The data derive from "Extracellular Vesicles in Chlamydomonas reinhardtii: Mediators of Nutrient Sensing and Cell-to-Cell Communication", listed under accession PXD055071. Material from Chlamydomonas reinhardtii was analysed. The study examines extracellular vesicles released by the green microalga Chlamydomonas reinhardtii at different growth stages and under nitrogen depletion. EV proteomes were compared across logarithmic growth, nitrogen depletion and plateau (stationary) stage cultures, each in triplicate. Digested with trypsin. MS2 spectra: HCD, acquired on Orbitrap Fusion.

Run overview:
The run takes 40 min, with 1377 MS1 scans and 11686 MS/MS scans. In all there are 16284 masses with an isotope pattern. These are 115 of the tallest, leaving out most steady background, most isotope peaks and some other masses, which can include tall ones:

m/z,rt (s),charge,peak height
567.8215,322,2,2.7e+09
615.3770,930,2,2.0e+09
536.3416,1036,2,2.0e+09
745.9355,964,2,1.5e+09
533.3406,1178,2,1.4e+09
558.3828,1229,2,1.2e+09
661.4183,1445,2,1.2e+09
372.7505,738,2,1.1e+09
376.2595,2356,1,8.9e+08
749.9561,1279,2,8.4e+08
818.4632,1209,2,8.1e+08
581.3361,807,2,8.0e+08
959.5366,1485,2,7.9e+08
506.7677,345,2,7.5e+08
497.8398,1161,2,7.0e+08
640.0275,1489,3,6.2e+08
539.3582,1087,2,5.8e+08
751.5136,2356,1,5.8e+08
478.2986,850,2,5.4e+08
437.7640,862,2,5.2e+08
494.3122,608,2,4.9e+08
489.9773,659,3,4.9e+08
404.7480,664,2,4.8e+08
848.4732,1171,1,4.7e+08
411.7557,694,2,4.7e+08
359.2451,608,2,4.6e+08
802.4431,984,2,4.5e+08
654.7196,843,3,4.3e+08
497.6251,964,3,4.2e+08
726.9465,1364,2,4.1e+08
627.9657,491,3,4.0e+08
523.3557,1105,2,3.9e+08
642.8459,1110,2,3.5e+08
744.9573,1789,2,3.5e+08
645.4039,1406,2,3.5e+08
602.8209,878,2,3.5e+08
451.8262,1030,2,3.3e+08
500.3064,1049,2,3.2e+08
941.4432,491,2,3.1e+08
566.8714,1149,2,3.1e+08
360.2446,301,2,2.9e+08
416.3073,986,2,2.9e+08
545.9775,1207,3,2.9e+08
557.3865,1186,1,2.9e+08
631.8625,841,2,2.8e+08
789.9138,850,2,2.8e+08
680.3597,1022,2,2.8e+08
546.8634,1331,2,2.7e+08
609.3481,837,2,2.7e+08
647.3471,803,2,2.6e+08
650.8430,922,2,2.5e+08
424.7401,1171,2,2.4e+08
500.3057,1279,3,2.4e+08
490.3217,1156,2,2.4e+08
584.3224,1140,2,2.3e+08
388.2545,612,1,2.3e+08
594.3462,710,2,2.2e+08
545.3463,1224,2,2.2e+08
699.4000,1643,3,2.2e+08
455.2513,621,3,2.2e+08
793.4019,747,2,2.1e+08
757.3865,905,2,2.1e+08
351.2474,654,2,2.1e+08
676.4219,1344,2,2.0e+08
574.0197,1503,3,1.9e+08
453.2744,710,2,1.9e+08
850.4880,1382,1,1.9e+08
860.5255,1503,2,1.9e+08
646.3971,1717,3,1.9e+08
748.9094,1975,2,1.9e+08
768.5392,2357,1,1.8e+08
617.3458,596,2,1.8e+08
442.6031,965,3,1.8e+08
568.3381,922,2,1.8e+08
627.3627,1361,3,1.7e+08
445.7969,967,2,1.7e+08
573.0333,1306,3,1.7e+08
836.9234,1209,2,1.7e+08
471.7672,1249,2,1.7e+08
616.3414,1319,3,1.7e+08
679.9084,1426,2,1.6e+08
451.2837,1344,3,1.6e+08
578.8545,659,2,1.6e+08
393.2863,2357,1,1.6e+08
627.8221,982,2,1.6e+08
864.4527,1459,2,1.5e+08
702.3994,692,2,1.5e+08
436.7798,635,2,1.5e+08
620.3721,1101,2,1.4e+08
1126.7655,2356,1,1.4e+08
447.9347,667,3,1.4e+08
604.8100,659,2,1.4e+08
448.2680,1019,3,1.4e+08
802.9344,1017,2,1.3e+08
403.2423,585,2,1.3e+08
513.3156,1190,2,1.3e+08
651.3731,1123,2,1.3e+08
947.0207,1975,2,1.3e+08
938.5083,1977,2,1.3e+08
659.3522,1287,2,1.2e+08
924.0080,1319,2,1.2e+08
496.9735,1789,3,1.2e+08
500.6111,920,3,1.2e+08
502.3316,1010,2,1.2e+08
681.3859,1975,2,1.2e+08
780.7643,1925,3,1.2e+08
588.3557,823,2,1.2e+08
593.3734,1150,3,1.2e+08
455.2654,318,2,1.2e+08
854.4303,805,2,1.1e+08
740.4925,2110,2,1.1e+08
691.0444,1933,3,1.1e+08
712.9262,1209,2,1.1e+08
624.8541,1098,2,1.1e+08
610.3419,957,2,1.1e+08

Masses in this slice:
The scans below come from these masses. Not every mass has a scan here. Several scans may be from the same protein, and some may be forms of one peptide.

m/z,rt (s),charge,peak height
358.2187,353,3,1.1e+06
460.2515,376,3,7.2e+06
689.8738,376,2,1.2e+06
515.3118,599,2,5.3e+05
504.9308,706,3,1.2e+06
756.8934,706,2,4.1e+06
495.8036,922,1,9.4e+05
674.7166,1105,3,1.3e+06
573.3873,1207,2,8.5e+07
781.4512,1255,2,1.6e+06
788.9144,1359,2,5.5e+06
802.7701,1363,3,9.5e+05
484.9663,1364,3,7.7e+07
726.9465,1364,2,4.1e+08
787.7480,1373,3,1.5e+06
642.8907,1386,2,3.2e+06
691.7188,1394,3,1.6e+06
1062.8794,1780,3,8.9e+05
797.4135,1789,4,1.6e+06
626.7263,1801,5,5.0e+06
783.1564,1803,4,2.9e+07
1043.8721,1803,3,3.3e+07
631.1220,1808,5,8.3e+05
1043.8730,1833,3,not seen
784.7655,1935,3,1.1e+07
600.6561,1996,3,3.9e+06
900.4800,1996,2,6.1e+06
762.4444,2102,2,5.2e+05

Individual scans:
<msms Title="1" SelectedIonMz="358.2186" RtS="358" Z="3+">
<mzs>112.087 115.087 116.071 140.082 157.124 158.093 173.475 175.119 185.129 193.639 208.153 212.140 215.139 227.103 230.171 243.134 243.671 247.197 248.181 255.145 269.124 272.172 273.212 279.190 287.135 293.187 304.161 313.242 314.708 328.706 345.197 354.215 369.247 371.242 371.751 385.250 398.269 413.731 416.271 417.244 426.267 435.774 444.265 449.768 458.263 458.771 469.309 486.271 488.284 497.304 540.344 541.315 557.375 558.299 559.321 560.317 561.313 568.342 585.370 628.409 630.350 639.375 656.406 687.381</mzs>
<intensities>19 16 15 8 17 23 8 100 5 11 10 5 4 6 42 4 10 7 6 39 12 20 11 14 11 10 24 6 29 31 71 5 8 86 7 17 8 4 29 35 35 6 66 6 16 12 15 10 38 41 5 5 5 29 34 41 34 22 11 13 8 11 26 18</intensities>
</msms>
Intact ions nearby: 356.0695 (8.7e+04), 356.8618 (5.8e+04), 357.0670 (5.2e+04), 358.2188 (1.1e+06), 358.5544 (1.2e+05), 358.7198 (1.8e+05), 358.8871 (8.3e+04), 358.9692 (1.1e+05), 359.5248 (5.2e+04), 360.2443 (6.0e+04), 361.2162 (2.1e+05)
Peaks accounted for: 175.12 -> y1, 304.16 -> y2, 417.24 -> y3, 488.28 -> y4, 559.32 -> y5, 630.35 -> y6, 687.38 -> y7, 193.64 -> b1++, 585.37 -> b4, 293.19 -> b4++, 656.41 -> b5, 328.71 -> b5++, 385.25 -> b6++, 449.77 -> b7++, 158.09 -> y1-NH3, 287.14 -> y2-NH3, 541.32 -> y5-H2O, 426.27 -> b2-NH3, 497.30 -> b3-NH3, 568.34 -> b4-NH3, 639.38 -> b5-NH3, 557.38 -> a4, 628.41 -> a5, 112.09 -> immonium R-NH3, 230.17 -> cleaved tag
Match: [+229.1629]-RGAAALER (confidence 99%)

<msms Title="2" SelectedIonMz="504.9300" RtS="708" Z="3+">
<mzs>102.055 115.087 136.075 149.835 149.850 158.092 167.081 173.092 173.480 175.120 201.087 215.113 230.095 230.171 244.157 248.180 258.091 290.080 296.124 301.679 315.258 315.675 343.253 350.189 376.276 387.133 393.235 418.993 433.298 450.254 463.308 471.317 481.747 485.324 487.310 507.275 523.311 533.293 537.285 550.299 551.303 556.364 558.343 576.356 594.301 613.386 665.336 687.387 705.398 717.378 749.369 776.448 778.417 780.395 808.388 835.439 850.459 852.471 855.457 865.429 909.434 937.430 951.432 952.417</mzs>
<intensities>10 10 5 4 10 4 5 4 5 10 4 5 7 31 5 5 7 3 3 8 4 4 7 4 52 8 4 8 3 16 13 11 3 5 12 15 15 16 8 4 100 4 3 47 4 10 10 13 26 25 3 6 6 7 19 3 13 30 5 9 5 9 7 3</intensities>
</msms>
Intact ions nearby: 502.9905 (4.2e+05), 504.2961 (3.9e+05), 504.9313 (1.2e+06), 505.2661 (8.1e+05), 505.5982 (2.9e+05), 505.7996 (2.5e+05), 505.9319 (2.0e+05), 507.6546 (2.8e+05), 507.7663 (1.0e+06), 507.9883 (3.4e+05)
Peaks accounted for: 376.28 -> y1, 576.36 -> y3, 705.40 -> y4, 865.43 -> y5, 481.75 -> y6++, 393.24 -> b1, 450.25 -> b2, 551.30 -> b3, 808.39 -> b5, 937.43 -> b6, 487.31 -> y2-H2O, 244.16 -> y2-H2O++, 558.34 -> y3-H2O, 687.39 -> y4-H2O, 533.29 -> b3-H2O, 523.31 -> a3, 780.40 -> a5, 909.43 -> a6, 173.09 -> int. EA-CO, 201.09 -> int. EA, 230.10 -> int. PC[+57.0215]-CO, 258.09 -> int. PC[+57.0215], 290.08 -> int. C[+57.0215]E, 387.13 -> int. PC[+57.0215]E, 102.06 -> immonium E, 136.08 -> immonium Y, 230.17 -> cleaved tag
Match: [+229.1629]-YGTPC[+57.0215]EAEK[+229.1629] (confidence 99%)

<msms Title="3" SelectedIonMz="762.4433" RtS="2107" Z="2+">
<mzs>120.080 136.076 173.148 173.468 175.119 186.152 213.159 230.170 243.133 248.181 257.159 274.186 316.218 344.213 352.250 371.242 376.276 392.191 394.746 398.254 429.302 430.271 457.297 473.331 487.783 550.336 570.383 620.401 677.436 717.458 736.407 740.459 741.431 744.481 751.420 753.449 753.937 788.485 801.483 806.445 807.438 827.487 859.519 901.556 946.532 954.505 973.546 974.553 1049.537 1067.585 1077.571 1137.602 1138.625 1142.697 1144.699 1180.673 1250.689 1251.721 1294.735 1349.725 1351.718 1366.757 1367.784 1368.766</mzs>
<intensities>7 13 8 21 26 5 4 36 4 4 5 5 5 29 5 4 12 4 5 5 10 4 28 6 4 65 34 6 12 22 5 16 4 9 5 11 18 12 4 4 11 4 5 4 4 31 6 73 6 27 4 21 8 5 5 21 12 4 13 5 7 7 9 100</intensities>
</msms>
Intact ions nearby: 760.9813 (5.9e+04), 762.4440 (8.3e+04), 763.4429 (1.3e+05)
Peaks accounted for: 175.12 -> y1, 274.19 -> y2, 550.34 -> y4, 736.41 -> y6, 807.44 -> y7, 954.51 -> y8, 1067.59 -> y9, 1180.67 -> y10, 344.21 -> b1, 457.30 -> b2, 570.38 -> b3, 717.46 -> b4, 788.49 -> b5, 859.52 -> b6, 974.55 -> b7, 1137.60 -> b8, 1250.69 -> b9, 257.16 -> y2-NH3, 316.22 -> a1, 429.30 -> a2, 753.45 -> parent-H2O++, 753.94 -> parent-NH3++, 213.16 -> int. LV, 120.08 -> immonium F, 136.08 -> immonium Y, 230.17 -> cleaved tag
Match: [+229.1629]-NLLFAADYLVR (confidence 99%)

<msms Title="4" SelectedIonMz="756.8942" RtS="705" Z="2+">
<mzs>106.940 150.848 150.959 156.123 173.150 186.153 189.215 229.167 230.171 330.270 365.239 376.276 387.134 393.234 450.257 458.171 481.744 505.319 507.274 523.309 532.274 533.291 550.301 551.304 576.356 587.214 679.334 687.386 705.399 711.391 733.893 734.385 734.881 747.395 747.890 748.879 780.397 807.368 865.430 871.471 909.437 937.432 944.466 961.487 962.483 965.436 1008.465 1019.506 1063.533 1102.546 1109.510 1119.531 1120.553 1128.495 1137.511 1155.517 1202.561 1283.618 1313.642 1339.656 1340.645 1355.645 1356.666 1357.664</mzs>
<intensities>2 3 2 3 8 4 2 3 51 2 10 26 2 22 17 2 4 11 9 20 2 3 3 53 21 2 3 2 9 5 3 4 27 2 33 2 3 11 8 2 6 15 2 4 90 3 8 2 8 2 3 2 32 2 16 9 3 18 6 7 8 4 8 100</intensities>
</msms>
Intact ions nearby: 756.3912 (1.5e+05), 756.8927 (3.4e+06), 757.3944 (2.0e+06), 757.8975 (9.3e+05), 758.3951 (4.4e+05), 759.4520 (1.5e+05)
The same neutral mass as scan 2, at another charge and at about the same time. The peaks in common include scan 2's b2, b3, b6, y1, y3, y4, y5 and y6++.
Peaks accounted for: 376.28 -> y1, 505.32 -> y2, 576.36 -> y3, 705.40 -> y4, 865.43 -> y5, 962.48 -> y6, 481.74 -> y6++, 1063.53 -> y7, 532.27 -> y7++, 1120.55 -> y8, 393.23 -> b1, 450.26 -> b2, 551.30 -> b3, 937.43 -> b6, 1008.47 -> b7, 1137.51 -> b8, 687.39 -> y4-H2O, 944.47 -> y6-H2O, 1102.55 -> y8-H2O, 533.29 -> b3-H2O, 365.24 -> a1, 523.31 -> a3, 909.44 -> a6, 1109.51 -> a8, 747.89 -> parent-H2O++, 387.13 -> int. PC[+57.0215]E, 458.17 -> int. PC[+57.0215]EA, 587.21 -> int. PC[+57.0215]EAE, 230.17 -> cleaved tag
Match: [+229.1629]-YGTPC[+57.0215]EAEK[+229.1629] (confidence 99%)

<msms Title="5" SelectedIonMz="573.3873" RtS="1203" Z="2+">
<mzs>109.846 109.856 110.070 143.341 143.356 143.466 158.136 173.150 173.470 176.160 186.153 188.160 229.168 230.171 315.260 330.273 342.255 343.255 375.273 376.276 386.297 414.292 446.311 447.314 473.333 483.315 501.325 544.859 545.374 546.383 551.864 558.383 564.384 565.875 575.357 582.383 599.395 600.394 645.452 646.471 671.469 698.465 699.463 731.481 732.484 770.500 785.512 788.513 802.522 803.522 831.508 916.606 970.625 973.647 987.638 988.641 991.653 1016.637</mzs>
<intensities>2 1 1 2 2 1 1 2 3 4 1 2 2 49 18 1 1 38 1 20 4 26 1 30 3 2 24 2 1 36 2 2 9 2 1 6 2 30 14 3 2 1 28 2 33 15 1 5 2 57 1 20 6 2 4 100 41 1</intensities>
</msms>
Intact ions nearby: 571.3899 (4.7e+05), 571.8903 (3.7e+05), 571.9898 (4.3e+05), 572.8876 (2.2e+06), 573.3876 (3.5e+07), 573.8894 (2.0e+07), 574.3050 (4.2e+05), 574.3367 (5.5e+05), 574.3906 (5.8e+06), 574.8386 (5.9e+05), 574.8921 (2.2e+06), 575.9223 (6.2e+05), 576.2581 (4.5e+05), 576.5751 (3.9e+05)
Peaks accounted for: 376.28 -> y1, 447.31 -> y2, 546.38 -> y3, 645.45 -> y4, 732.48 -> y5, 803.52 -> y6, 343.26 -> b1, 414.29 -> b2, 501.33 -> b3, 600.39 -> b4, 699.46 -> b5, 770.50 -> b6, 785.51 -> y6-H2O, 483.32 -> b3-H2O, 582.38 -> b4-H2O, 315.26 -> a1, 386.30 -> a2, 473.33 -> a3, 671.47 -> a5, 564.38 -> parent-H2O++, 230.17 -> cleaved tag
Match: [+229.1629]-LASVVAK[+229.1629] (confidence 99%)

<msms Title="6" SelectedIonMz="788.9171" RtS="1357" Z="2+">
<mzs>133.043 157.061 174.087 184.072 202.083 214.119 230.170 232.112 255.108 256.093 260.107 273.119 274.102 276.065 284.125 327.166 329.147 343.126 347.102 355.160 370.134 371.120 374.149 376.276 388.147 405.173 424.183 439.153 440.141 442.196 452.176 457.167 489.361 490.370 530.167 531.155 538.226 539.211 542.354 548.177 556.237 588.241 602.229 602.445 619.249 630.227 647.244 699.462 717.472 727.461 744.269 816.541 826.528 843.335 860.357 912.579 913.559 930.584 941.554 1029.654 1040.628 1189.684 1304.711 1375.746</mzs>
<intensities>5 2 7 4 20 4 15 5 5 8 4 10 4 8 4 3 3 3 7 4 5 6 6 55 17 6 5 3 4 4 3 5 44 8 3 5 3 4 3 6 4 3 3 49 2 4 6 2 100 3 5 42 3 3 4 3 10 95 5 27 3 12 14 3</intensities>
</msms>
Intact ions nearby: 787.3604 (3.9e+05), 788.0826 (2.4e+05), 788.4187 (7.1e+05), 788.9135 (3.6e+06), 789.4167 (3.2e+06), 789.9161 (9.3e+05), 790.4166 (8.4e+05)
Peaks accounted for: 376.28 -> y1, 489.36 -> y2, 602.45 -> y3, 717.47 -> y4, 816.54 -> y5, 930.58 -> y6, 1029.65 -> y7, 1189.68 -> y8, 1304.71 -> y9, 1375.75 -> y10, 202.08 -> b2, 273.12 -> b3, 388.15 -> b4, 548.18 -> b5, 647.24 -> b6, 860.36 -> b8, 699.46 -> y4-H2O, 912.58 -> y6-H2O, 913.56 -> y6-NH3, 184.07 -> b2-H2O, 255.11 -> b3-H2O, 256.09 -> b3-NH3, 370.13 -> b4-H2O, 371.12 -> b4-NH3, 530.17 -> b5-H2O, 531.16 -> b5-NH3, 744.27 -> b7-NH3, 843.34 -> b8-NH3, 174.09 -> a2, 619.25 -> a6, 214.12 -> int. VN, 232.11 -> int. C[+57.0215]V-CO, 260.11 -> int. C[+57.0215]V, 274.10 -> int. SAD, 276.07 -> int. DC[+57.0215], 329.15 -> int. NVD, 347.10 -> int. ADC[+57.0215], 374.15 -> int. C[+57.0215]VN, 133.04 -> immonium C(cam), 230.17 -> cleaved tag
Match: NSADC[+57.0215]VNVDLLK[+229.1629] (confidence 99%)

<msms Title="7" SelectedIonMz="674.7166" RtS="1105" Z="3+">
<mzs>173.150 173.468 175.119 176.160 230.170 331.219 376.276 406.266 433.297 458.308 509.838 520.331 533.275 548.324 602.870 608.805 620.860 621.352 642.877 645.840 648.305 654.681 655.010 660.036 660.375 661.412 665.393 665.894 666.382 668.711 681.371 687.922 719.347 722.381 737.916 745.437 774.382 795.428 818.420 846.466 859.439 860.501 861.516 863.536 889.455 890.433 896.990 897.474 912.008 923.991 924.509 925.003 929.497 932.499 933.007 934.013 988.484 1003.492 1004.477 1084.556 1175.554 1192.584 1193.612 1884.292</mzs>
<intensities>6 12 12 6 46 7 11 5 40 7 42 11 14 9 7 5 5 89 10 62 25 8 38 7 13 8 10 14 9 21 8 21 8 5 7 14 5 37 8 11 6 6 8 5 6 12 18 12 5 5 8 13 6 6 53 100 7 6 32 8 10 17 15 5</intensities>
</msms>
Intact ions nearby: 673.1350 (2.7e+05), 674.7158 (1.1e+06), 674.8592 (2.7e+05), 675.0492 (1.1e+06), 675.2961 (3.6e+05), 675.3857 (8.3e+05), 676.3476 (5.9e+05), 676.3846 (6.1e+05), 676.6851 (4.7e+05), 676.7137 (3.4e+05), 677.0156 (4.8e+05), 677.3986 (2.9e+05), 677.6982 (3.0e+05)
Peaks accounted for: 376.28 -> y1, 433.30 -> y2, 548.32 -> y3, 661.41 -> y4, 509.84 -> y5++, 602.87 -> y7++, 687.92 -> y9++, 745.44 -> y10++, 846.47 -> y12++, 331.22 -> b1, 533.28 -> b3, 648.31 -> b4, 719.35 -> b5, 889.46 -> b7, 1004.48 -> b8, 681.37 -> b9++, 737.92 -> b10++, 795.43 -> b11++, 668.71 -> parent-H2O+++, 230.17 -> cleaved tag
Match: [+229.1629]-TSDN[+0.9840]AVADK[+229.1629]IDGK[+229.1629] (confidence 99%)

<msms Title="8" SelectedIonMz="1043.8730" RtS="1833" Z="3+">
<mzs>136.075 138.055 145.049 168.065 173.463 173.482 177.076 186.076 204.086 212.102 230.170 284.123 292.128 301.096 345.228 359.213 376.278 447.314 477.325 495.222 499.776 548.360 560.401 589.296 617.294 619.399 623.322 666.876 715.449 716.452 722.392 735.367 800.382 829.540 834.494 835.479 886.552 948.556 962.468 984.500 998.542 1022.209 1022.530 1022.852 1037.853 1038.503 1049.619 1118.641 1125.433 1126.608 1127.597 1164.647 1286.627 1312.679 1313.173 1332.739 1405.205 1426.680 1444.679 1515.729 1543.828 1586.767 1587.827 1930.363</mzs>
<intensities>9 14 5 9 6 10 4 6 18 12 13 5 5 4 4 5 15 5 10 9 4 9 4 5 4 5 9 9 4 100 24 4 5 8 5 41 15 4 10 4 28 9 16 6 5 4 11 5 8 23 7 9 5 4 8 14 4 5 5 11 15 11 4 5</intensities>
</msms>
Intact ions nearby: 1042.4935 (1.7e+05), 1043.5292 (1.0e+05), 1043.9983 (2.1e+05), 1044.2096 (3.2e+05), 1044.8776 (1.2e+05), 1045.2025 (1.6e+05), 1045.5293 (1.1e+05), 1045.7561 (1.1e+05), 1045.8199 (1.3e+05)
Peaks accounted for: 376.28 -> y1, 477.33 -> y2, 548.36 -> y3, 619.40 -> y4, 716.45 -> y5, 829.54 -> y6, 886.55 -> y7, 1049.62 -> y8, 1164.65 -> y9, 1332.74 -> y11, 666.88 -> y11++, 1543.83 -> y13, 359.21 -> b1, 623.32 -> b3, 722.39 -> b4, 835.48 -> b5, 998.54 -> b6, 1126.61 -> b7, 1286.63 -> b8, 1444.68 -> b10, 1515.73 -> b11, 1586.77 -> b12, 1426.68 -> b10-H2O, 1037.85 -> parent-H2O+++, 212.10 -> int. PN, 284.12 -> int. PAD, 292.13 -> int. YQ, 495.22 -> int. PNPAD, 617.29 -> int. PADYGL, 136.08 -> immonium Y, 230.17 -> cleaved tag
Match: [+229.1629]-ETYVLYQC[+57.0215]GTAAPNPADYGLPAATK[+229.1629] (confidence 99%)

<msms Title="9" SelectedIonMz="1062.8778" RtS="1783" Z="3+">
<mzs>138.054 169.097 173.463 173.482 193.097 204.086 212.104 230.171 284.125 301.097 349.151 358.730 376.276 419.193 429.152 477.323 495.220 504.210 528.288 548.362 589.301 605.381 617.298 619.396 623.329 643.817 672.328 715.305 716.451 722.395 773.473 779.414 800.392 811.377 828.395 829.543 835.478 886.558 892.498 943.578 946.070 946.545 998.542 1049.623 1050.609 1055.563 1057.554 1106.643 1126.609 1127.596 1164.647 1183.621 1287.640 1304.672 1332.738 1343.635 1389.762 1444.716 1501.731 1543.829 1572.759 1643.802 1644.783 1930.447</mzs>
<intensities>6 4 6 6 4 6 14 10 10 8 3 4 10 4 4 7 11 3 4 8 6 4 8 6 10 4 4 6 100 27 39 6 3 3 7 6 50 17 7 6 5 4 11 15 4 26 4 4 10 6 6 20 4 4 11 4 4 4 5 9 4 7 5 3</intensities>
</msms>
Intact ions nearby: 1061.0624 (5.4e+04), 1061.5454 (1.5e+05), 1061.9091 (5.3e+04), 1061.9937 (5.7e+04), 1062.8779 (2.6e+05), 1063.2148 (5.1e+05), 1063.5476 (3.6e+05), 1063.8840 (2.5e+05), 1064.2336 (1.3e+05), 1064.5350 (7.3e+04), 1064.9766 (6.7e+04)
Peaks accounted for: none made
Match: unidentified

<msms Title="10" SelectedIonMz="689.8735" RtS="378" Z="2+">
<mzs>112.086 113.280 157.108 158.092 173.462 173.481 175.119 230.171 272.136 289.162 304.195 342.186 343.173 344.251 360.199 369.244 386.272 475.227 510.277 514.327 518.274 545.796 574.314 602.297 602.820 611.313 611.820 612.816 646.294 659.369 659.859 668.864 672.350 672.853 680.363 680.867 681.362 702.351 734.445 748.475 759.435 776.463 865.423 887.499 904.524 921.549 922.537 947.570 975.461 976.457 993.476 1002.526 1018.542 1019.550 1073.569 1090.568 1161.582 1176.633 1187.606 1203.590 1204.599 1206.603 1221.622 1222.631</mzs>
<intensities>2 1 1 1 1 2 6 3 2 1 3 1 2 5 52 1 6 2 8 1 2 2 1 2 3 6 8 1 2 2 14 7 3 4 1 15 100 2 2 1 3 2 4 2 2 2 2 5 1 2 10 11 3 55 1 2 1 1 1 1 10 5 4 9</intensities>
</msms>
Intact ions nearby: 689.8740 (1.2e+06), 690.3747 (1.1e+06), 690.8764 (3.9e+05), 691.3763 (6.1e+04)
Peaks accounted for: 175.12 -> y1, 289.16 -> y3, 360.20 -> y4, 475.23 -> y5, 702.35 -> y7, 865.42 -> y8, 993.48 -> y9, 386.27 -> b1, 514.33 -> b2, 776.46 -> b4, 904.52 -> b5, 1019.55 -> b6, 510.28 -> b6++, 545.80 -> b7++, 602.82 -> b9++, 157.11 -> y1-H2O, 158.09 -> y1-NH3, 272.14 -> y3-NH3, 342.19 -> y4-H2O, 343.17 -> y4-NH3, 975.46 -> y9-H2O, 976.46 -> y9-NH3, 759.44 -> b4-NH3, 887.50 -> b5-NH3, 1002.53 -> b6-NH3, 1073.57 -> b7-NH3, 1187.61 -> b9-NH3, 680.87 -> parent-H2O++, 681.36 -> parent-NH3++, 112.09 -> immonium R-NH3, 230.17 -> cleaved tag
Match: [+229.1629]-RQYVQDAGGR (confidence 99%)

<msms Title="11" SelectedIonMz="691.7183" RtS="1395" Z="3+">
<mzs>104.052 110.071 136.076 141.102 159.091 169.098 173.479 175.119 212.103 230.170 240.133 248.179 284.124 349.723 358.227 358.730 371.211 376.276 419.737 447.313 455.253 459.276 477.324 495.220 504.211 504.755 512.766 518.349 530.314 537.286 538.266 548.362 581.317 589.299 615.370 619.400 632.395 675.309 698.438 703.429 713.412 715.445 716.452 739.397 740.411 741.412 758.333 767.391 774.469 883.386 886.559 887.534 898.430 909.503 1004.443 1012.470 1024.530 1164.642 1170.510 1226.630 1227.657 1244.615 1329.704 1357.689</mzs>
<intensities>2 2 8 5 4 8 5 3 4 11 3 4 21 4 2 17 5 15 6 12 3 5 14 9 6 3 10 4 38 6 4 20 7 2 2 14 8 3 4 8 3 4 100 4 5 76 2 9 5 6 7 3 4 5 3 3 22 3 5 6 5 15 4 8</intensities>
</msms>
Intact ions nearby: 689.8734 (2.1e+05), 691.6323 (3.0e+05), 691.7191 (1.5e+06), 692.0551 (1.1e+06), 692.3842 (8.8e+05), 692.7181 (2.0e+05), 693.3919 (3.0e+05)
Against scan 8, this peptide measures about 1056.46 Da lighter. The peaks in common include scan 8's y1, y2, y3, y4, y5, y7 and y9. Moved by the same mass: that scan's b11 to 459.28 (b3 here), b12 to 530.31 (b4 here).
Peaks accounted for: 376.28 -> y1, 477.32 -> y2, 548.36 -> y3, 619.40 -> y4, 716.45 -> y5, 358.73 -> y5++, 886.56 -> y7, 1164.64 -> y9, 459.28 -> b3, 530.31 -> b4, 741.41 -> b6, 909.50 -> b8, 1024.53 -> b9, 1244.62 -> b11, 1357.69 -> b12, 698.44 -> y5-H2O, 349.72 -> y5-H2O++, 713.41 -> a6, 1329.70 -> a12, 141.10 -> int. AP-CO, 169.10 -> int. AP, 212.10 -> int. PN, 240.13 -> int. AAP, 284.12 -> int. PAD, 495.22 -> int. PNPAD, 504.21 -> int. PADYG, 136.08 -> immonium Y, 230.17 -> cleaved tag
Match: [+229.1629]-GTAAPNPADYGLPAATK[+229.1629] (confidence 99%)

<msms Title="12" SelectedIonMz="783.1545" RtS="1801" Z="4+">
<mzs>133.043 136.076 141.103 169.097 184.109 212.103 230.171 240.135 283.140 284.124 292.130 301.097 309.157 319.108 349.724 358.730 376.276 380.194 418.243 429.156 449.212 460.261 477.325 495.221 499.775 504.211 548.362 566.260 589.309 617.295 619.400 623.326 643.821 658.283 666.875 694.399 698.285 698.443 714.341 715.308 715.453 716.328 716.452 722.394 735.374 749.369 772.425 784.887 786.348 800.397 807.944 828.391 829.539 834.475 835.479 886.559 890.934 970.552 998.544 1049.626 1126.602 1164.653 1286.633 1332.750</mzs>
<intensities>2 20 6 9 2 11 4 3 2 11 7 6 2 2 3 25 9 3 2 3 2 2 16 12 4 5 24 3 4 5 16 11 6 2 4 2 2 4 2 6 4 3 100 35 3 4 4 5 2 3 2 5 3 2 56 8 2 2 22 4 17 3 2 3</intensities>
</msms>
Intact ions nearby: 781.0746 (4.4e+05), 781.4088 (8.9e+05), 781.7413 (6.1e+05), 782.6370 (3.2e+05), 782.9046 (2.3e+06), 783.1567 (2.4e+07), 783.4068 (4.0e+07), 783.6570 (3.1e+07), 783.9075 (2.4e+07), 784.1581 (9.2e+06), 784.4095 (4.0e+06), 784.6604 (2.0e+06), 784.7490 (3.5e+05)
Same neutral mass as scan 8, at another charge. Recurring here: scan 8's y4, y5, y6, y7, y8, y9, y11 and y11++.
Peaks accounted for: 376.28 -> y1, 477.33 -> y2, 548.36 -> y3, 619.40 -> y4, 716.45 -> y5, 358.73 -> y5++, 829.54 -> y6, 886.56 -> y7, 1049.63 -> y8, 1164.65 -> y9, 1332.75 -> y11, 666.88 -> y11++, 772.43 -> y13++, 807.94 -> y14++, 460.26 -> b2, 623.33 -> b3, 722.39 -> b4, 835.48 -> b5, 998.54 -> b6, 1126.60 -> b7, 1286.63 -> b8, 698.44 -> y5-H2O, 349.72 -> y5-H2O++, 694.40 -> a4, 970.55 -> a6, 141.10 -> int. AP-CO, 169.10 -> int. AP, 184.11 -> int. PN-CO, 212.10 -> int. PN, 240.14 -> int. AAP, 283.14 -> int. APN, 284.12 -> int. PAD, 292.13 -> int. YQ, 301.10 -> int. C[+57.0215]GT-H2O, 309.16 -> int. PNP, 319.11 -> int. C[+57.0215]GT, 380.19 -> int. APNP, 495.22 -> int. PNPAD, 504.21 -> int. PADYG, 617.30 -> int. PADYGL, 658.28 -> int. PNPADY, 133.04 -> immonium C(cam), 136.08 -> immonium Y, 230.17 -> cleaved tag
Match: [+229.1629]-ETYVLYQC[+57.0215]GTAAPNPADYGLPAATK[+229.1629] (confidence 99%)

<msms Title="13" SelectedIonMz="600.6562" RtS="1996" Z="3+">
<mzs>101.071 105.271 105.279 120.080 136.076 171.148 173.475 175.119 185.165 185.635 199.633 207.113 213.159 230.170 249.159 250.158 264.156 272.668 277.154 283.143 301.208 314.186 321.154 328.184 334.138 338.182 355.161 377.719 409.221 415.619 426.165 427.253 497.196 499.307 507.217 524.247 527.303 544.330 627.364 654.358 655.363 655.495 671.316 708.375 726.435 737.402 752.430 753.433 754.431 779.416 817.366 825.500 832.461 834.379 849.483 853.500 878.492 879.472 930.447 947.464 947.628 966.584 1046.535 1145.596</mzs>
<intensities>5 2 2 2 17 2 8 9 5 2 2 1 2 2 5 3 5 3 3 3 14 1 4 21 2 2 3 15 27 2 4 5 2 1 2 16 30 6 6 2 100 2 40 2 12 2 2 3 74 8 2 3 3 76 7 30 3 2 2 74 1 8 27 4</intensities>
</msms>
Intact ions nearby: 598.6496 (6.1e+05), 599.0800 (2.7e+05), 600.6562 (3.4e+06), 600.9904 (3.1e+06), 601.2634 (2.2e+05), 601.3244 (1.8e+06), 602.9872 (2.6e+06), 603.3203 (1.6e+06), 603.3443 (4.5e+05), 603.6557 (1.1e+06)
Peaks accounted for: 175.12 -> y1, 338.18 -> y2, 409.22 -> y3, 524.25 -> y4, 671.32 -> y5, 834.38 -> y6, 947.46 -> y7, 1046.54 -> y8, 1145.60 -> y9, 301.21 -> b1, 527.30 -> b3, 655.36 -> b4, 754.43 -> b5, 853.50 -> b6, 966.58 -> b7, 321.15 -> y2-NH3, 507.22 -> y4-NH3, 737.40 -> b5-NH3, 499.31 -> a3, 627.36 -> a4, 726.44 -> a5, 825.50 -> a6, 185.17 -> int. VL-CO, 213.16 -> int. VL, 249.16 -> int. LY-CO, 277.15 -> int. LY, 334.14 -> int. FN[+0.9840]A, 355.16 -> int. PEQ, 426.17 -> int. YFN[+0.9840], 101.07 -> immonium Q, 120.08 -> immonium F, 136.08 -> immonium Y, 230.17 -> cleaved tag
Match: [+229.1629]-APEQVVLYFN[+0.9840]AYR (confidence 99%)

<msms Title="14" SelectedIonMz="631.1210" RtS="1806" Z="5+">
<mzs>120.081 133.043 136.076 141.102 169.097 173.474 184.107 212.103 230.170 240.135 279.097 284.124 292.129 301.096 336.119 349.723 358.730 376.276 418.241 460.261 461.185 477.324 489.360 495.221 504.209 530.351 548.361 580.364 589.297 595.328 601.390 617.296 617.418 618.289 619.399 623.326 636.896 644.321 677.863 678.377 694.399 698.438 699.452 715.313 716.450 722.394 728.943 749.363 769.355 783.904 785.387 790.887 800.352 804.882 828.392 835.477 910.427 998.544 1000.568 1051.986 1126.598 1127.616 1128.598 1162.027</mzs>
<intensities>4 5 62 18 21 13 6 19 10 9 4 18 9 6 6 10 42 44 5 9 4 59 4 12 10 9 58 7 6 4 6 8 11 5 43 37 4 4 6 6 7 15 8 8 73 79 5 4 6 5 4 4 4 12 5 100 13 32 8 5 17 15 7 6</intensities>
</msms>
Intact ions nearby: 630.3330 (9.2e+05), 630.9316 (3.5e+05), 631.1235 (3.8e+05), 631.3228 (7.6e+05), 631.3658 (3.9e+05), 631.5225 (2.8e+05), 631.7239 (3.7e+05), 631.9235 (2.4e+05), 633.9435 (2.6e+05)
Against scan 8, the neutral mass is about 21.97 Da heavier. Shared peaks include that scan's b5, b6, b7, y1, y2, y3, y4 and y5. Moved by the same mass, divided by the ion's charge: scan 8's y11++ to 677.86.
Peaks accounted for: 376.28 -> y1, 477.32 -> y2, 548.36 -> y3, 619.40 -> y4, 716.45 -> y5, 358.73 -> y5++, 677.86 -> y11++, 460.26 -> b2, 623.33 -> b3, 722.39 -> b4, 835.48 -> b5, 998.54 -> b6, 1126.60 -> b7, 530.35 -> y3-H2O, 601.39 -> y4-H2O, 698.44 -> y5-H2O, 349.72 -> y5-H2O++, 595.33 -> a3, 694.40 -> a4, 141.10 -> int. AP-CO, 169.10 -> int. AP, 184.11 -> int. PN-CO, 212.10 -> int. PN, 240.14 -> int. AAP, 292.13 -> int. YQ, 133.04 -> immonium C(cam), 136.08 -> immonium Y, 230.17 -> cleaved tag
Match: [+229.1629]-ETYVLYQC[+57.0215]GTAAPNPADYGLPAATK[+229.1629], carrying a sodium ion in place of a proton (+21.982 Da) at an undetermined site (confidence 90%)

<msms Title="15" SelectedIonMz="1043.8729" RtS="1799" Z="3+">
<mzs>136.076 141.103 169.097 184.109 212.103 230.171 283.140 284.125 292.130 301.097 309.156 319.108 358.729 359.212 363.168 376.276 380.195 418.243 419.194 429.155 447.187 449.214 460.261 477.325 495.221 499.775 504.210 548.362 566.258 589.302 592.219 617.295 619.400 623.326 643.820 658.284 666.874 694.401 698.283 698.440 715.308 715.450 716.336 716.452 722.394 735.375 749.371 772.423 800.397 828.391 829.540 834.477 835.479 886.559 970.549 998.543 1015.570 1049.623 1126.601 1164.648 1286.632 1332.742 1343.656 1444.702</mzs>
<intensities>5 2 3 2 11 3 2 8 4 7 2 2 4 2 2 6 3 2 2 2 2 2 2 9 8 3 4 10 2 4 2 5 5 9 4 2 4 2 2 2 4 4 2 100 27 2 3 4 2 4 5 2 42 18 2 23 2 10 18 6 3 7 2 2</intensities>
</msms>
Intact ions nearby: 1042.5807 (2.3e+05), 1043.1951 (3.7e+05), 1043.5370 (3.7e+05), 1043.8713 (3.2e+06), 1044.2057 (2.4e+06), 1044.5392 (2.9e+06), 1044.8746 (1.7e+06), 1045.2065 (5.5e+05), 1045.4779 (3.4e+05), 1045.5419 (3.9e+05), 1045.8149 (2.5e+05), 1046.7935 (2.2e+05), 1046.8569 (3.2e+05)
The same precursor as scan 8. Shared peaks include that scan's y4, y5, y6, y7, y8, y9, y11 and y11++.
Peaks accounted for: 376.28 -> y1, 477.33 -> y2, 548.36 -> y3, 619.40 -> y4, 716.45 -> y5, 358.73 -> y5++, 829.54 -> y6, 886.56 -> y7, 1049.62 -> y8, 1164.65 -> y9, 1332.74 -> y11, 666.87 -> y11++, 772.42 -> y13++, 359.21 -> b1, 460.26 -> b2, 623.33 -> b3, 722.39 -> b4, 835.48 -> b5, 998.54 -> b6, 1126.60 -> b7, 1286.63 -> b8, 1343.66 -> b9, 1444.70 -> b10, 698.44 -> y5-H2O, 694.40 -> a4, 970.55 -> a6, 141.10 -> int. AP-CO, 169.10 -> int. AP, 184.11 -> int. PN-CO, 212.10 -> int. PN, 283.14 -> int. APN, 284.13 -> int. PAD, 292.13 -> int. YQ, 301.10 -> int. C[+57.0215]GT-H2O, 309.16 -> int. PNP, 319.11 -> int. C[+57.0215]GT, 380.20 -> int. APNP, 447.19 -> int. PADY, 495.22 -> int. PNPAD, 504.21 -> int. PADYG, 617.30 -> int. PADYGL, 658.28 -> int. PNPADY, 136.08 -> immonium Y, 230.17 -> cleaved tag
Match: [+229.1629]-ETYVLYQC[+57.0215]GTAAPNPADYGLPAATK[+229.1629] (confidence 99%)

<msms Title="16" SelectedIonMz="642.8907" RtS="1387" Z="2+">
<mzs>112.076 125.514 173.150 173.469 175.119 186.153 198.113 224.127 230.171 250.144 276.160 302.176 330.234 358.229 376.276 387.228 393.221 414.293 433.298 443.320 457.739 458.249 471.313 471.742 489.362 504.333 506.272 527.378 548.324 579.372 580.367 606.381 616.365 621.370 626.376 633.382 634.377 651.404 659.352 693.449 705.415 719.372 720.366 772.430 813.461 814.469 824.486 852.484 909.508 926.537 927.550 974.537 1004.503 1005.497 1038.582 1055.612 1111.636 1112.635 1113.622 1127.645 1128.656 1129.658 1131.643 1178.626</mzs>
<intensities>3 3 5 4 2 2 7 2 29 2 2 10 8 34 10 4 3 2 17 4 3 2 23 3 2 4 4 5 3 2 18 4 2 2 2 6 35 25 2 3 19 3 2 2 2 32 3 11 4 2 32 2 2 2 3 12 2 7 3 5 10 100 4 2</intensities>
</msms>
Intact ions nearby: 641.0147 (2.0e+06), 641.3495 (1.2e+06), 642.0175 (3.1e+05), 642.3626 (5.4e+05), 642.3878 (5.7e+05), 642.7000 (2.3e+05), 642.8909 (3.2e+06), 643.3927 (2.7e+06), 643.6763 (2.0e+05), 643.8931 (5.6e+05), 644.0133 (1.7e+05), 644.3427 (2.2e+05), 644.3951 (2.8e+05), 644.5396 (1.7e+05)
Peaks accounted for: 376.28 -> y1, 433.30 -> y2, 580.37 -> y3, 651.40 -> y4, 814.47 -> y5, 927.55 -> y6, 358.23 -> b1, 471.31 -> b2, 634.38 -> b3, 705.42 -> b4, 852.48 -> b5, 909.51 -> b6, 616.37 -> b3-H2O, 330.23 -> a1, 443.32 -> a2, 606.38 -> a3, 824.49 -> a5, 230.17 -> cleaved tag
Match: [+229.1629]-QLYAFGK[+229.1629] (confidence 99%)

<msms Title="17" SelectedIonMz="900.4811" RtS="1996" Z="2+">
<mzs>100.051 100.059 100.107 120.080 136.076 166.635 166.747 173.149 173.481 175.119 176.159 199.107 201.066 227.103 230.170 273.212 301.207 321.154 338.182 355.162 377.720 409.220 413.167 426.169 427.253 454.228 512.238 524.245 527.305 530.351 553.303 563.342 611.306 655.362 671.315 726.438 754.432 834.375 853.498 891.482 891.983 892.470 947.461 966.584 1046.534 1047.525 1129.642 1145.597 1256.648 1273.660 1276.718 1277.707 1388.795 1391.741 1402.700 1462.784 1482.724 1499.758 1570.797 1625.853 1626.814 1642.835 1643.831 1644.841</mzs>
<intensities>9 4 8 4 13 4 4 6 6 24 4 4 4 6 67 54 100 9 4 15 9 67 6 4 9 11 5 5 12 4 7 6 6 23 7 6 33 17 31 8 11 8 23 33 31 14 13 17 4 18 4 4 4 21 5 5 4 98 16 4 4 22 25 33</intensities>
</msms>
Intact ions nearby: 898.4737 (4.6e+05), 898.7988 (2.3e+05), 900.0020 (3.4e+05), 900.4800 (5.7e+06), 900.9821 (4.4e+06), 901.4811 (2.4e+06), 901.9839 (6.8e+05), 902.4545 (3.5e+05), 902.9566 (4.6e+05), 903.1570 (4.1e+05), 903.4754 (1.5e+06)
Same neutral mass as scan 13, at another charge and at about the same time. Shared peaks include that scan's y2, y3, y4, y5, y6, y7, y8 and y9.
Peaks accounted for: 175.12 -> y1, 338.18 -> y2, 409.22 -> y3, 524.25 -> y4, 671.32 -> y5, 834.38 -> y6, 947.46 -> y7, 1046.53 -> y8, 1145.60 -> y9, 1273.66 -> y10, 1402.70 -> y11, 1499.76 -> y12, 301.21 -> b1, 527.31 -> b3, 655.36 -> b4, 754.43 -> b5, 853.50 -> b6, 966.58 -> b7, 1129.64 -> b8, 1276.72 -> b9, 1391.74 -> b10, 1462.78 -> b11, 1625.85 -> b12, 321.15 -> y2-NH3, 1256.65 -> y10-NH3, 1482.72 -> y12-NH3, 273.21 -> a1, 726.44 -> a5, 891.48 -> parent-H2O++, 199.11 -> int. PE-CO, 227.10 -> int. PE, 355.16 -> int. PEQ, 426.17 -> int. YFN[+0.9840], 454.23 -> int. PEQV, 553.30 -> int. PEQVV, 120.08 -> immonium F, 136.08 -> immonium Y, 230.17 -> cleaved tag, 891.98 -> parent-H2O++ 13C
Match: [+229.1629]-APEQVVLYFN[+0.9840]AYR (confidence 99%)

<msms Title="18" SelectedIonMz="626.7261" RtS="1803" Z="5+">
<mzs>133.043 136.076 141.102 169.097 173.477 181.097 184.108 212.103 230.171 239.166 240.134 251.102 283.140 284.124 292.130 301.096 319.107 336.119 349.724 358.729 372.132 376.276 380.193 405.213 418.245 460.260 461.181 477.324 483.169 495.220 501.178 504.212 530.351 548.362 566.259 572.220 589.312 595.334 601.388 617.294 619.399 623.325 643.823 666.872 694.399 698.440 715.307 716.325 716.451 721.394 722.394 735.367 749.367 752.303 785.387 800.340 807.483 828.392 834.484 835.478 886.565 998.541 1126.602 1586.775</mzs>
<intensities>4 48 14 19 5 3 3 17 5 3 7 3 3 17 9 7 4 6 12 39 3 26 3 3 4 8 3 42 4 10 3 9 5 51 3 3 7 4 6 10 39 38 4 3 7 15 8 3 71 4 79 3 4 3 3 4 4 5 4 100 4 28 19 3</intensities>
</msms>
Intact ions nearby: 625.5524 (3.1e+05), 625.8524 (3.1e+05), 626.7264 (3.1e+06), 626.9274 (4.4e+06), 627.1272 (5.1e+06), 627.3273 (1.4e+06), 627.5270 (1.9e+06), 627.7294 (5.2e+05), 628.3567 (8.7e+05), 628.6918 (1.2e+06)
The same neutral mass as scan 15, in a different charge state and at about the same time. Recurring here: that scan's y1, y2, y3, y4, y5, y5++, y7 and y11++.
Peaks accounted for: 376.28 -> y1, 477.32 -> y2, 239.17 -> y2++, 548.36 -> y3, 619.40 -> y4, 716.45 -> y5, 358.73 -> y5++, 886.57 -> y7, 666.87 -> y11++, 460.26 -> b2, 623.33 -> b3, 722.39 -> b4, 835.48 -> b5, 998.54 -> b6, 1126.60 -> b7, 1586.78 -> b12, 530.35 -> y3-H2O, 601.39 -> y4-H2O, 698.44 -> y5-H2O, 349.72 -> y5-H2O++, 595.33 -> a3, 694.40 -> a4, 807.48 -> a5, 141.10 -> int. AP-CO, 169.10 -> int. AP, 184.11 -> int. PN-CO, 212.10 -> int. PN, 240.13 -> int. AAP, 283.14 -> int. APN, 284.12 -> int. PAD, 292.13 -> int. YQ, 301.10 -> int. C[+57.0215]GT-H2O, 319.11 -> int. C[+57.0215]GT, 336.12 -> int. DYG, 380.19 -> int. APNP, 405.21 -> int. LYQ, 495.22 -> int. PNPAD, 504.21 -> int. PADYG, 617.29 -> int. PADYGL, 133.04 -> immonium C(cam), 136.08 -> immonium Y, 230.17 -> cleaved tag
Match: [+229.1629]-ETYVLYQC[+57.0215]GTAAPNPADYGLPAATK[+229.1629] (confidence 99%)

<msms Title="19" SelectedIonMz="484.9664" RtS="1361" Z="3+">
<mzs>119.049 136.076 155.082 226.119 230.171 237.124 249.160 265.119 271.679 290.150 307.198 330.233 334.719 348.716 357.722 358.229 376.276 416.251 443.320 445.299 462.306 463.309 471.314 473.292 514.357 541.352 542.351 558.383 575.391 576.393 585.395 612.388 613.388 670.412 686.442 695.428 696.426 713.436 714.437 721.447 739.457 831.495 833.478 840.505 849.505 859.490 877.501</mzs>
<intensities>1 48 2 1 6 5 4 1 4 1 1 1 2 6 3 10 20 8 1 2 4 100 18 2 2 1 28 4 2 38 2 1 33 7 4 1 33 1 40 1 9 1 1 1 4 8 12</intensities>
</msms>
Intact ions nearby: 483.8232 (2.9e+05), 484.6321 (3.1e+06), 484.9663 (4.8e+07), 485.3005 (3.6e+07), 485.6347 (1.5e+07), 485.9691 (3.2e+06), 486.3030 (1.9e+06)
Peaks accounted for: 376.28 -> y1, 463.31 -> y2, 576.39 -> y3, 739.46 -> y4, 840.51 -> y5, 358.23 -> b1, 471.31 -> b2, 542.35 -> b3, 613.39 -> b4, 714.44 -> b5, 877.50 -> b6, 445.30 -> y2-H2O, 558.38 -> y3-H2O, 721.45 -> y4-H2O, 696.43 -> b5-H2O, 859.49 -> b6-H2O, 330.23 -> a1, 443.32 -> a2, 514.36 -> a3, 585.40 -> a4, 686.44 -> a5, 849.51 -> a6, 237.12 -> int. TY-CO, 265.12 -> int. TY, 136.08 -> immonium Y, 230.17 -> cleaved tag
Match: [+229.1629]-QLAATYLSK[+229.1629] (confidence 99%)

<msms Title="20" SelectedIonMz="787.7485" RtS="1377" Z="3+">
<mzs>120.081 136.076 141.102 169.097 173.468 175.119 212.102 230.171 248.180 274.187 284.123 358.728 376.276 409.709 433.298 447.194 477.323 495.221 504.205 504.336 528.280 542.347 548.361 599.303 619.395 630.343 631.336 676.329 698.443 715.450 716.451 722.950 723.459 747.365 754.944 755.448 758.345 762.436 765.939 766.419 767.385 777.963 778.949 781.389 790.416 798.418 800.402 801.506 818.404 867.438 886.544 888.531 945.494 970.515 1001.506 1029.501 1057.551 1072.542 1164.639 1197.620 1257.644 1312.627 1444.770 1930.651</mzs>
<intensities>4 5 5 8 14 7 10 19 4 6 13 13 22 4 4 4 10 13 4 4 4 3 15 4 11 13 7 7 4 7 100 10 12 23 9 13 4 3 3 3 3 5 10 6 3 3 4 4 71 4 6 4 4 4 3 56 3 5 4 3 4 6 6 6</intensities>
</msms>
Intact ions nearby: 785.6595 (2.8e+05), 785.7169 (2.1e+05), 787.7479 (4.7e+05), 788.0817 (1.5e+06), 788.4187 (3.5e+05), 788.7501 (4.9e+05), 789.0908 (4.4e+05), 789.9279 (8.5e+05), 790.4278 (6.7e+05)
Compared with scan 11, the neutral mass is about 288.09 Da heavier. The peaks in common include that scan's y1, y2, y3, y4, y5, y5++ and y9. Moved by the same mass: that scan's b3 to 747.37 (b5 here), b4 to 818.40 (b6 here), b6 to 1029.50 (b8 here), b9 to 1312.63 (b11 here).
Peaks accounted for: 376.28 -> y1, 477.32 -> y2, 548.36 -> y3, 619.40 -> y4, 716.45 -> y5, 358.73 -> y5++, 1164.64 -> y9, 676.33 -> b4, 747.37 -> b5, 818.40 -> b6, 1029.50 -> b8, 1312.63 -> b11, 698.44 -> y5-H2O, 1001.51 -> a8, 141.10 -> int. AP-CO, 169.10 -> int. AP, 212.10 -> int. PN, 284.12 -> int. PAD, 495.22 -> int. PNPAD, 504.21 -> int. PADYG, 136.08 -> immonium Y, 230.17 -> cleaved tag
Match: [+229.1629]-QC[+57.0215]GTAAPNPADYGLPAATK[+229.1629] (confidence 99%)

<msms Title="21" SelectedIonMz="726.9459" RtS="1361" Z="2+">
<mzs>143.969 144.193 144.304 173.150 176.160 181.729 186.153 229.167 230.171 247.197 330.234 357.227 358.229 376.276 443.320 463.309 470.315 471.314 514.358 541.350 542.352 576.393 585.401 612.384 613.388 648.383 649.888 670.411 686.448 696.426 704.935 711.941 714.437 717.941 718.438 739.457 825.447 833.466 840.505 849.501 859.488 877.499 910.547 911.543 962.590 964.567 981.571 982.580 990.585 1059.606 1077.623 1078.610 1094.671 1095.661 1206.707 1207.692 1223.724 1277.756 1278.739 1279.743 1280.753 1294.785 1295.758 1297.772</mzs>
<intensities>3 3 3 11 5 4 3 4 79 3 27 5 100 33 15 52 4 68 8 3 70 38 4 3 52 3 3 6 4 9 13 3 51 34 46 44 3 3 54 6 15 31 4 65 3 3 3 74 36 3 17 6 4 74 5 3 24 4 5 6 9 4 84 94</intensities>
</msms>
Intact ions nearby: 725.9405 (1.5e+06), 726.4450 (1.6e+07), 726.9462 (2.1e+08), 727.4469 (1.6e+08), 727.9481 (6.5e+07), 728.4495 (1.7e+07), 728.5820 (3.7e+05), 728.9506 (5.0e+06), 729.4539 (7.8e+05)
The same neutral mass as scan 19, in a different charge state and at about the same time. The peaks in common include that scan's b4, b5, b6, y1, y2, y3, y4 and y5.
Peaks accounted for: 376.28 -> y1, 463.31 -> y2, 576.39 -> y3, 739.46 -> y4, 840.51 -> y5, 911.54 -> y6, 982.58 -> y7, 1095.66 -> y8, 358.23 -> b1, 471.31 -> b2, 542.35 -> b3, 613.39 -> b4, 714.44 -> b5, 877.50 -> b6, 990.59 -> b7, 1077.62 -> b8, 964.57 -> y7-H2O, 696.43 -> b5-H2O, 859.49 -> b6-H2O, 1059.61 -> b8-H2O, 330.23 -> a1, 443.32 -> a2, 514.36 -> a3, 849.50 -> a6, 962.59 -> a7, 717.94 -> parent-H2O++, 718.44 -> parent-NH3++, 230.17 -> cleaved tag
Match: [+229.1629]-QLAATYLSK[+229.1629] (confidence 99%)

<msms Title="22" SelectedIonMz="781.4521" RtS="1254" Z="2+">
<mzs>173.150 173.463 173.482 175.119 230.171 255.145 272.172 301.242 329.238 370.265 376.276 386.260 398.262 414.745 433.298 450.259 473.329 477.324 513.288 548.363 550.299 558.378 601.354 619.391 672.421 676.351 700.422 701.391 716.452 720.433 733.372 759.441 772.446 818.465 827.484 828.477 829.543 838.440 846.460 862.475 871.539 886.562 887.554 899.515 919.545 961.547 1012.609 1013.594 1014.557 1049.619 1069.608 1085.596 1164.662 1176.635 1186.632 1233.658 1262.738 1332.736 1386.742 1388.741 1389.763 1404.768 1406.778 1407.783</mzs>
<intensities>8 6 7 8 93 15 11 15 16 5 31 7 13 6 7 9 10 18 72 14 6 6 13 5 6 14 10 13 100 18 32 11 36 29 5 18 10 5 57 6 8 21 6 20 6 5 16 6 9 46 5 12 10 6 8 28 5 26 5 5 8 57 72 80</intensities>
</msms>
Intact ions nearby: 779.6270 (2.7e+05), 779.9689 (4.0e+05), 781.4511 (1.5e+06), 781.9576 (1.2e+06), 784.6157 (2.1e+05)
Against scan 11, the neutral mass is about 511.24 Da lighter. Shared peaks include scan 11's y1, y2, y3, y4, y5, y7 and y9. Shifted by that mass: that scan's b8 to 398.26 (b2 here), b9 to 513.29 (b3 here), b11 to 733.37 (b5 here), b12 to 846.46 (b6 here).
Peaks accounted for: 376.28 -> y1, 477.32 -> y2, 548.36 -> y3, 619.39 -> y4, 716.45 -> y5, 829.54 -> y6, 886.56 -> y7, 1049.62 -> y8, 1164.66 -> y9, 398.26 -> b2, 513.29 -> b3, 676.35 -> b4, 733.37 -> b5, 846.46 -> b6, 1014.56 -> b8, 1085.60 -> b9, 1186.63 -> b10, 370.27 -> a2, 818.47 -> a6, 772.45 -> parent-H2O++, 230.17 -> cleaved tag
Match: [+229.1629]-PADYGLPAATK[+229.1629] (confidence 99%)

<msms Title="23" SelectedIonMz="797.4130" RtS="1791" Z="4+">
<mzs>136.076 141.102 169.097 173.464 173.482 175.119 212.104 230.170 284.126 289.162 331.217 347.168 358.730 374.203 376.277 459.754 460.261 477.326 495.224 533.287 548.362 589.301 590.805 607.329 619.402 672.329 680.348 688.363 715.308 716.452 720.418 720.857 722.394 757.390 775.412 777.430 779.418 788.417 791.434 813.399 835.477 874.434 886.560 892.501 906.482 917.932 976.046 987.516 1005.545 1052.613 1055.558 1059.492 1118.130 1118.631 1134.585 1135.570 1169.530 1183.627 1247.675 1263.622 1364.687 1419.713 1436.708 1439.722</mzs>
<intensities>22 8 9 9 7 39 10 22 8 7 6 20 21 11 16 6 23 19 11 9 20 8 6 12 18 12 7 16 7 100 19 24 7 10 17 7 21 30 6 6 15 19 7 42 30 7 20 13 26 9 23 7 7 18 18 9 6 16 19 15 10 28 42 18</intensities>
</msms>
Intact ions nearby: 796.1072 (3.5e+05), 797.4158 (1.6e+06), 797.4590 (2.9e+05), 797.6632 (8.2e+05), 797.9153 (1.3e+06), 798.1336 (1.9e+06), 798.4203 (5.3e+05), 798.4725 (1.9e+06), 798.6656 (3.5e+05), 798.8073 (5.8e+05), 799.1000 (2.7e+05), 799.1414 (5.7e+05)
Peaks accounted for: 376.28 -> y1, 477.33 -> y2, 548.36 -> y3, 619.40 -> y4, 716.45 -> y5, 358.73 -> y5++, 886.56 -> y7, 680.35 -> b3, 779.42 -> b4, 892.50 -> b5, 1055.56 -> b6, 1183.63 -> b7, 284.13 -> int. PAD, 495.22 -> int. PNPAD, 136.08 -> immonium Y, 230.17 -> cleaved tag
Match: [+229.1629]-E[+57.0215]TYVLYQC[+57.0215]GTAAPNPADYGLPAATK[+229.1629] (confidence 30%); or another sequence or form (confidence 70%)

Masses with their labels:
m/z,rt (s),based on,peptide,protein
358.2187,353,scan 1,[+229.1629]-RGAAALER,60S ribosomal protein L13a (A0A2K3D4X3)
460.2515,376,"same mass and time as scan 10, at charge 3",[+229.1629]-RQYVQDAGGR,Flagellar associated protein (A0A2K3E0J7)
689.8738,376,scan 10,[+229.1629]-RQYVQDAGGR,Flagellar associated protein (A0A2K3E0J7)
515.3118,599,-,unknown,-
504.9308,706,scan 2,[+229.1629]-YGTPC[+57.0215]EAEK[+229.1629],Endoglucanase (A0A2K3DNC9)
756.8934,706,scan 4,[+229.1629]-YGTPC[+57.0215]EAEK[+229.1629],Endoglucanase (A0A2K3DNC9)
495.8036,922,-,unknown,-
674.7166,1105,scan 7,[+229.1629]-TSDN[+0.9840]AVADK[+229.1629]IDGK[+229.1629],Flagellar associated protein (A0A2K3E0J7)
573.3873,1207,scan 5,[+229.1629]-LASVVAK[+229.1629],60S ribosomal protein L13a (A0A2K3D4X3)
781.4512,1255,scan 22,[+229.1629]-PADYGLPAATK[+229.1629],Flagellar associated protein (A0A2K3E0J7)
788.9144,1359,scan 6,NSADC[+57.0215]VNVDLLK[+229.1629],Flagellar associated protein (A0A2K3E0J7)
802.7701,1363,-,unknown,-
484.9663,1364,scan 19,[+229.1629]-QLAATYLSK[+229.1629],Flagellar associated protein (A0A2K3E0J7)
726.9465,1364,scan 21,[+229.1629]-QLAATYLSK[+229.1629],Flagellar associated protein (A0A2K3E0J7)
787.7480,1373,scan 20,[+229.1629]-QC[+57.0215]GTAAPNPADYGLPAATK[+229.1629],Flagellar associated protein (A0A2K3E0J7)
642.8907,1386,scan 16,[+229.1629]-QLYAFGK[+229.1629],Endoglucanase (A0A2K3DNC9)
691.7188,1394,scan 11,[+229.1629]-GTAAPNPADYGLPAATK[+229.1629],Flagellar associated protein (A0A2K3E0J7)
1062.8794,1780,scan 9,unknown,-
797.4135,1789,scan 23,[+229.1629]-E[+57.0215]TYVLYQC[+57.0215]GTAAPNPADYGLPAATK[+229.1629] (only a guess),"Flagellar associated protein (A0A2K3E0J7), if the peptide is right"
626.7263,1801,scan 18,[+229.1629]-ETYVLYQC[+57.0215]GTAAPNPADYGLPAATK[+229.1629],Flagellar associated protein (A0A2K3E0J7)
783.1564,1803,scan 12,[+229.1629]-ETYVLYQC[+57.0215]GTAAPNPADYGLPAATK[+229.1629],Flagellar associated protein (A0A2K3E0J7)
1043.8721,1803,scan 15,[+229.1629]-ETYVLYQC[+57.0215]GTAAPNPADYGLPAATK[+229.1629],Flagellar associated protein (A0A2K3E0J7)
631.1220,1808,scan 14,[+229.1629]-ETYVLYQC[+57.0215]GTAAPNPADYGLPAATK[+229.1629] with a sodium ion in place of a proton (+21.982 Da); the site is not settled,Flagellar associated protein (A0A2K3E0J7)
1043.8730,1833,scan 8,[+229.1629]-ETYVLYQC[+57.0215]GTAAPNPADYGLPAATK[+229.1629],Flagellar associated protein (A0A2K3E0J7)
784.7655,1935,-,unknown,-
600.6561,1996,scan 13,[+229.1629]-APEQVVLYFN[+0.9840]AYR,Flagellar associated protein (A0A2K3E0J7)
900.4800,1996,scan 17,[+229.1629]-APEQVVLYFN[+0.9840]AYR,Flagellar associated protein (A0A2K3E0J7)
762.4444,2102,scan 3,[+229.1629]-NLLFAADYLVR,Endoglucanase (A0A2K3DNC9)

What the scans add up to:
- Scans 1 and 5: 2 peptides of 60S ribosomal protein L13a (CHLRE_12g532550v5, A0A2K3D4X3). These scans cover residues 5-11 and 80-87 of its 173 residues.
- Scans 2, 3, 4 and 16: 3 peptides of Endoglucanase (CHLRE_06g270500v5, A0A2K3DNC9). These scans cover residues 403-413, 503-509 and 1020-1028 of its 1073 residues.
- Scans 6, 7, 8, 10, 11, 12, 13, 14, 15, 17, 18, 19, 20, 21 and 22: 9 peptides of Flagellar associated protein (CHLRE_02g081050v5, A0A2K3E0J7). These scans cover residues 25-36, 89-113, 165-177, 237-245 and 269-291 of its 529 residues. Scan 23 may belong here too.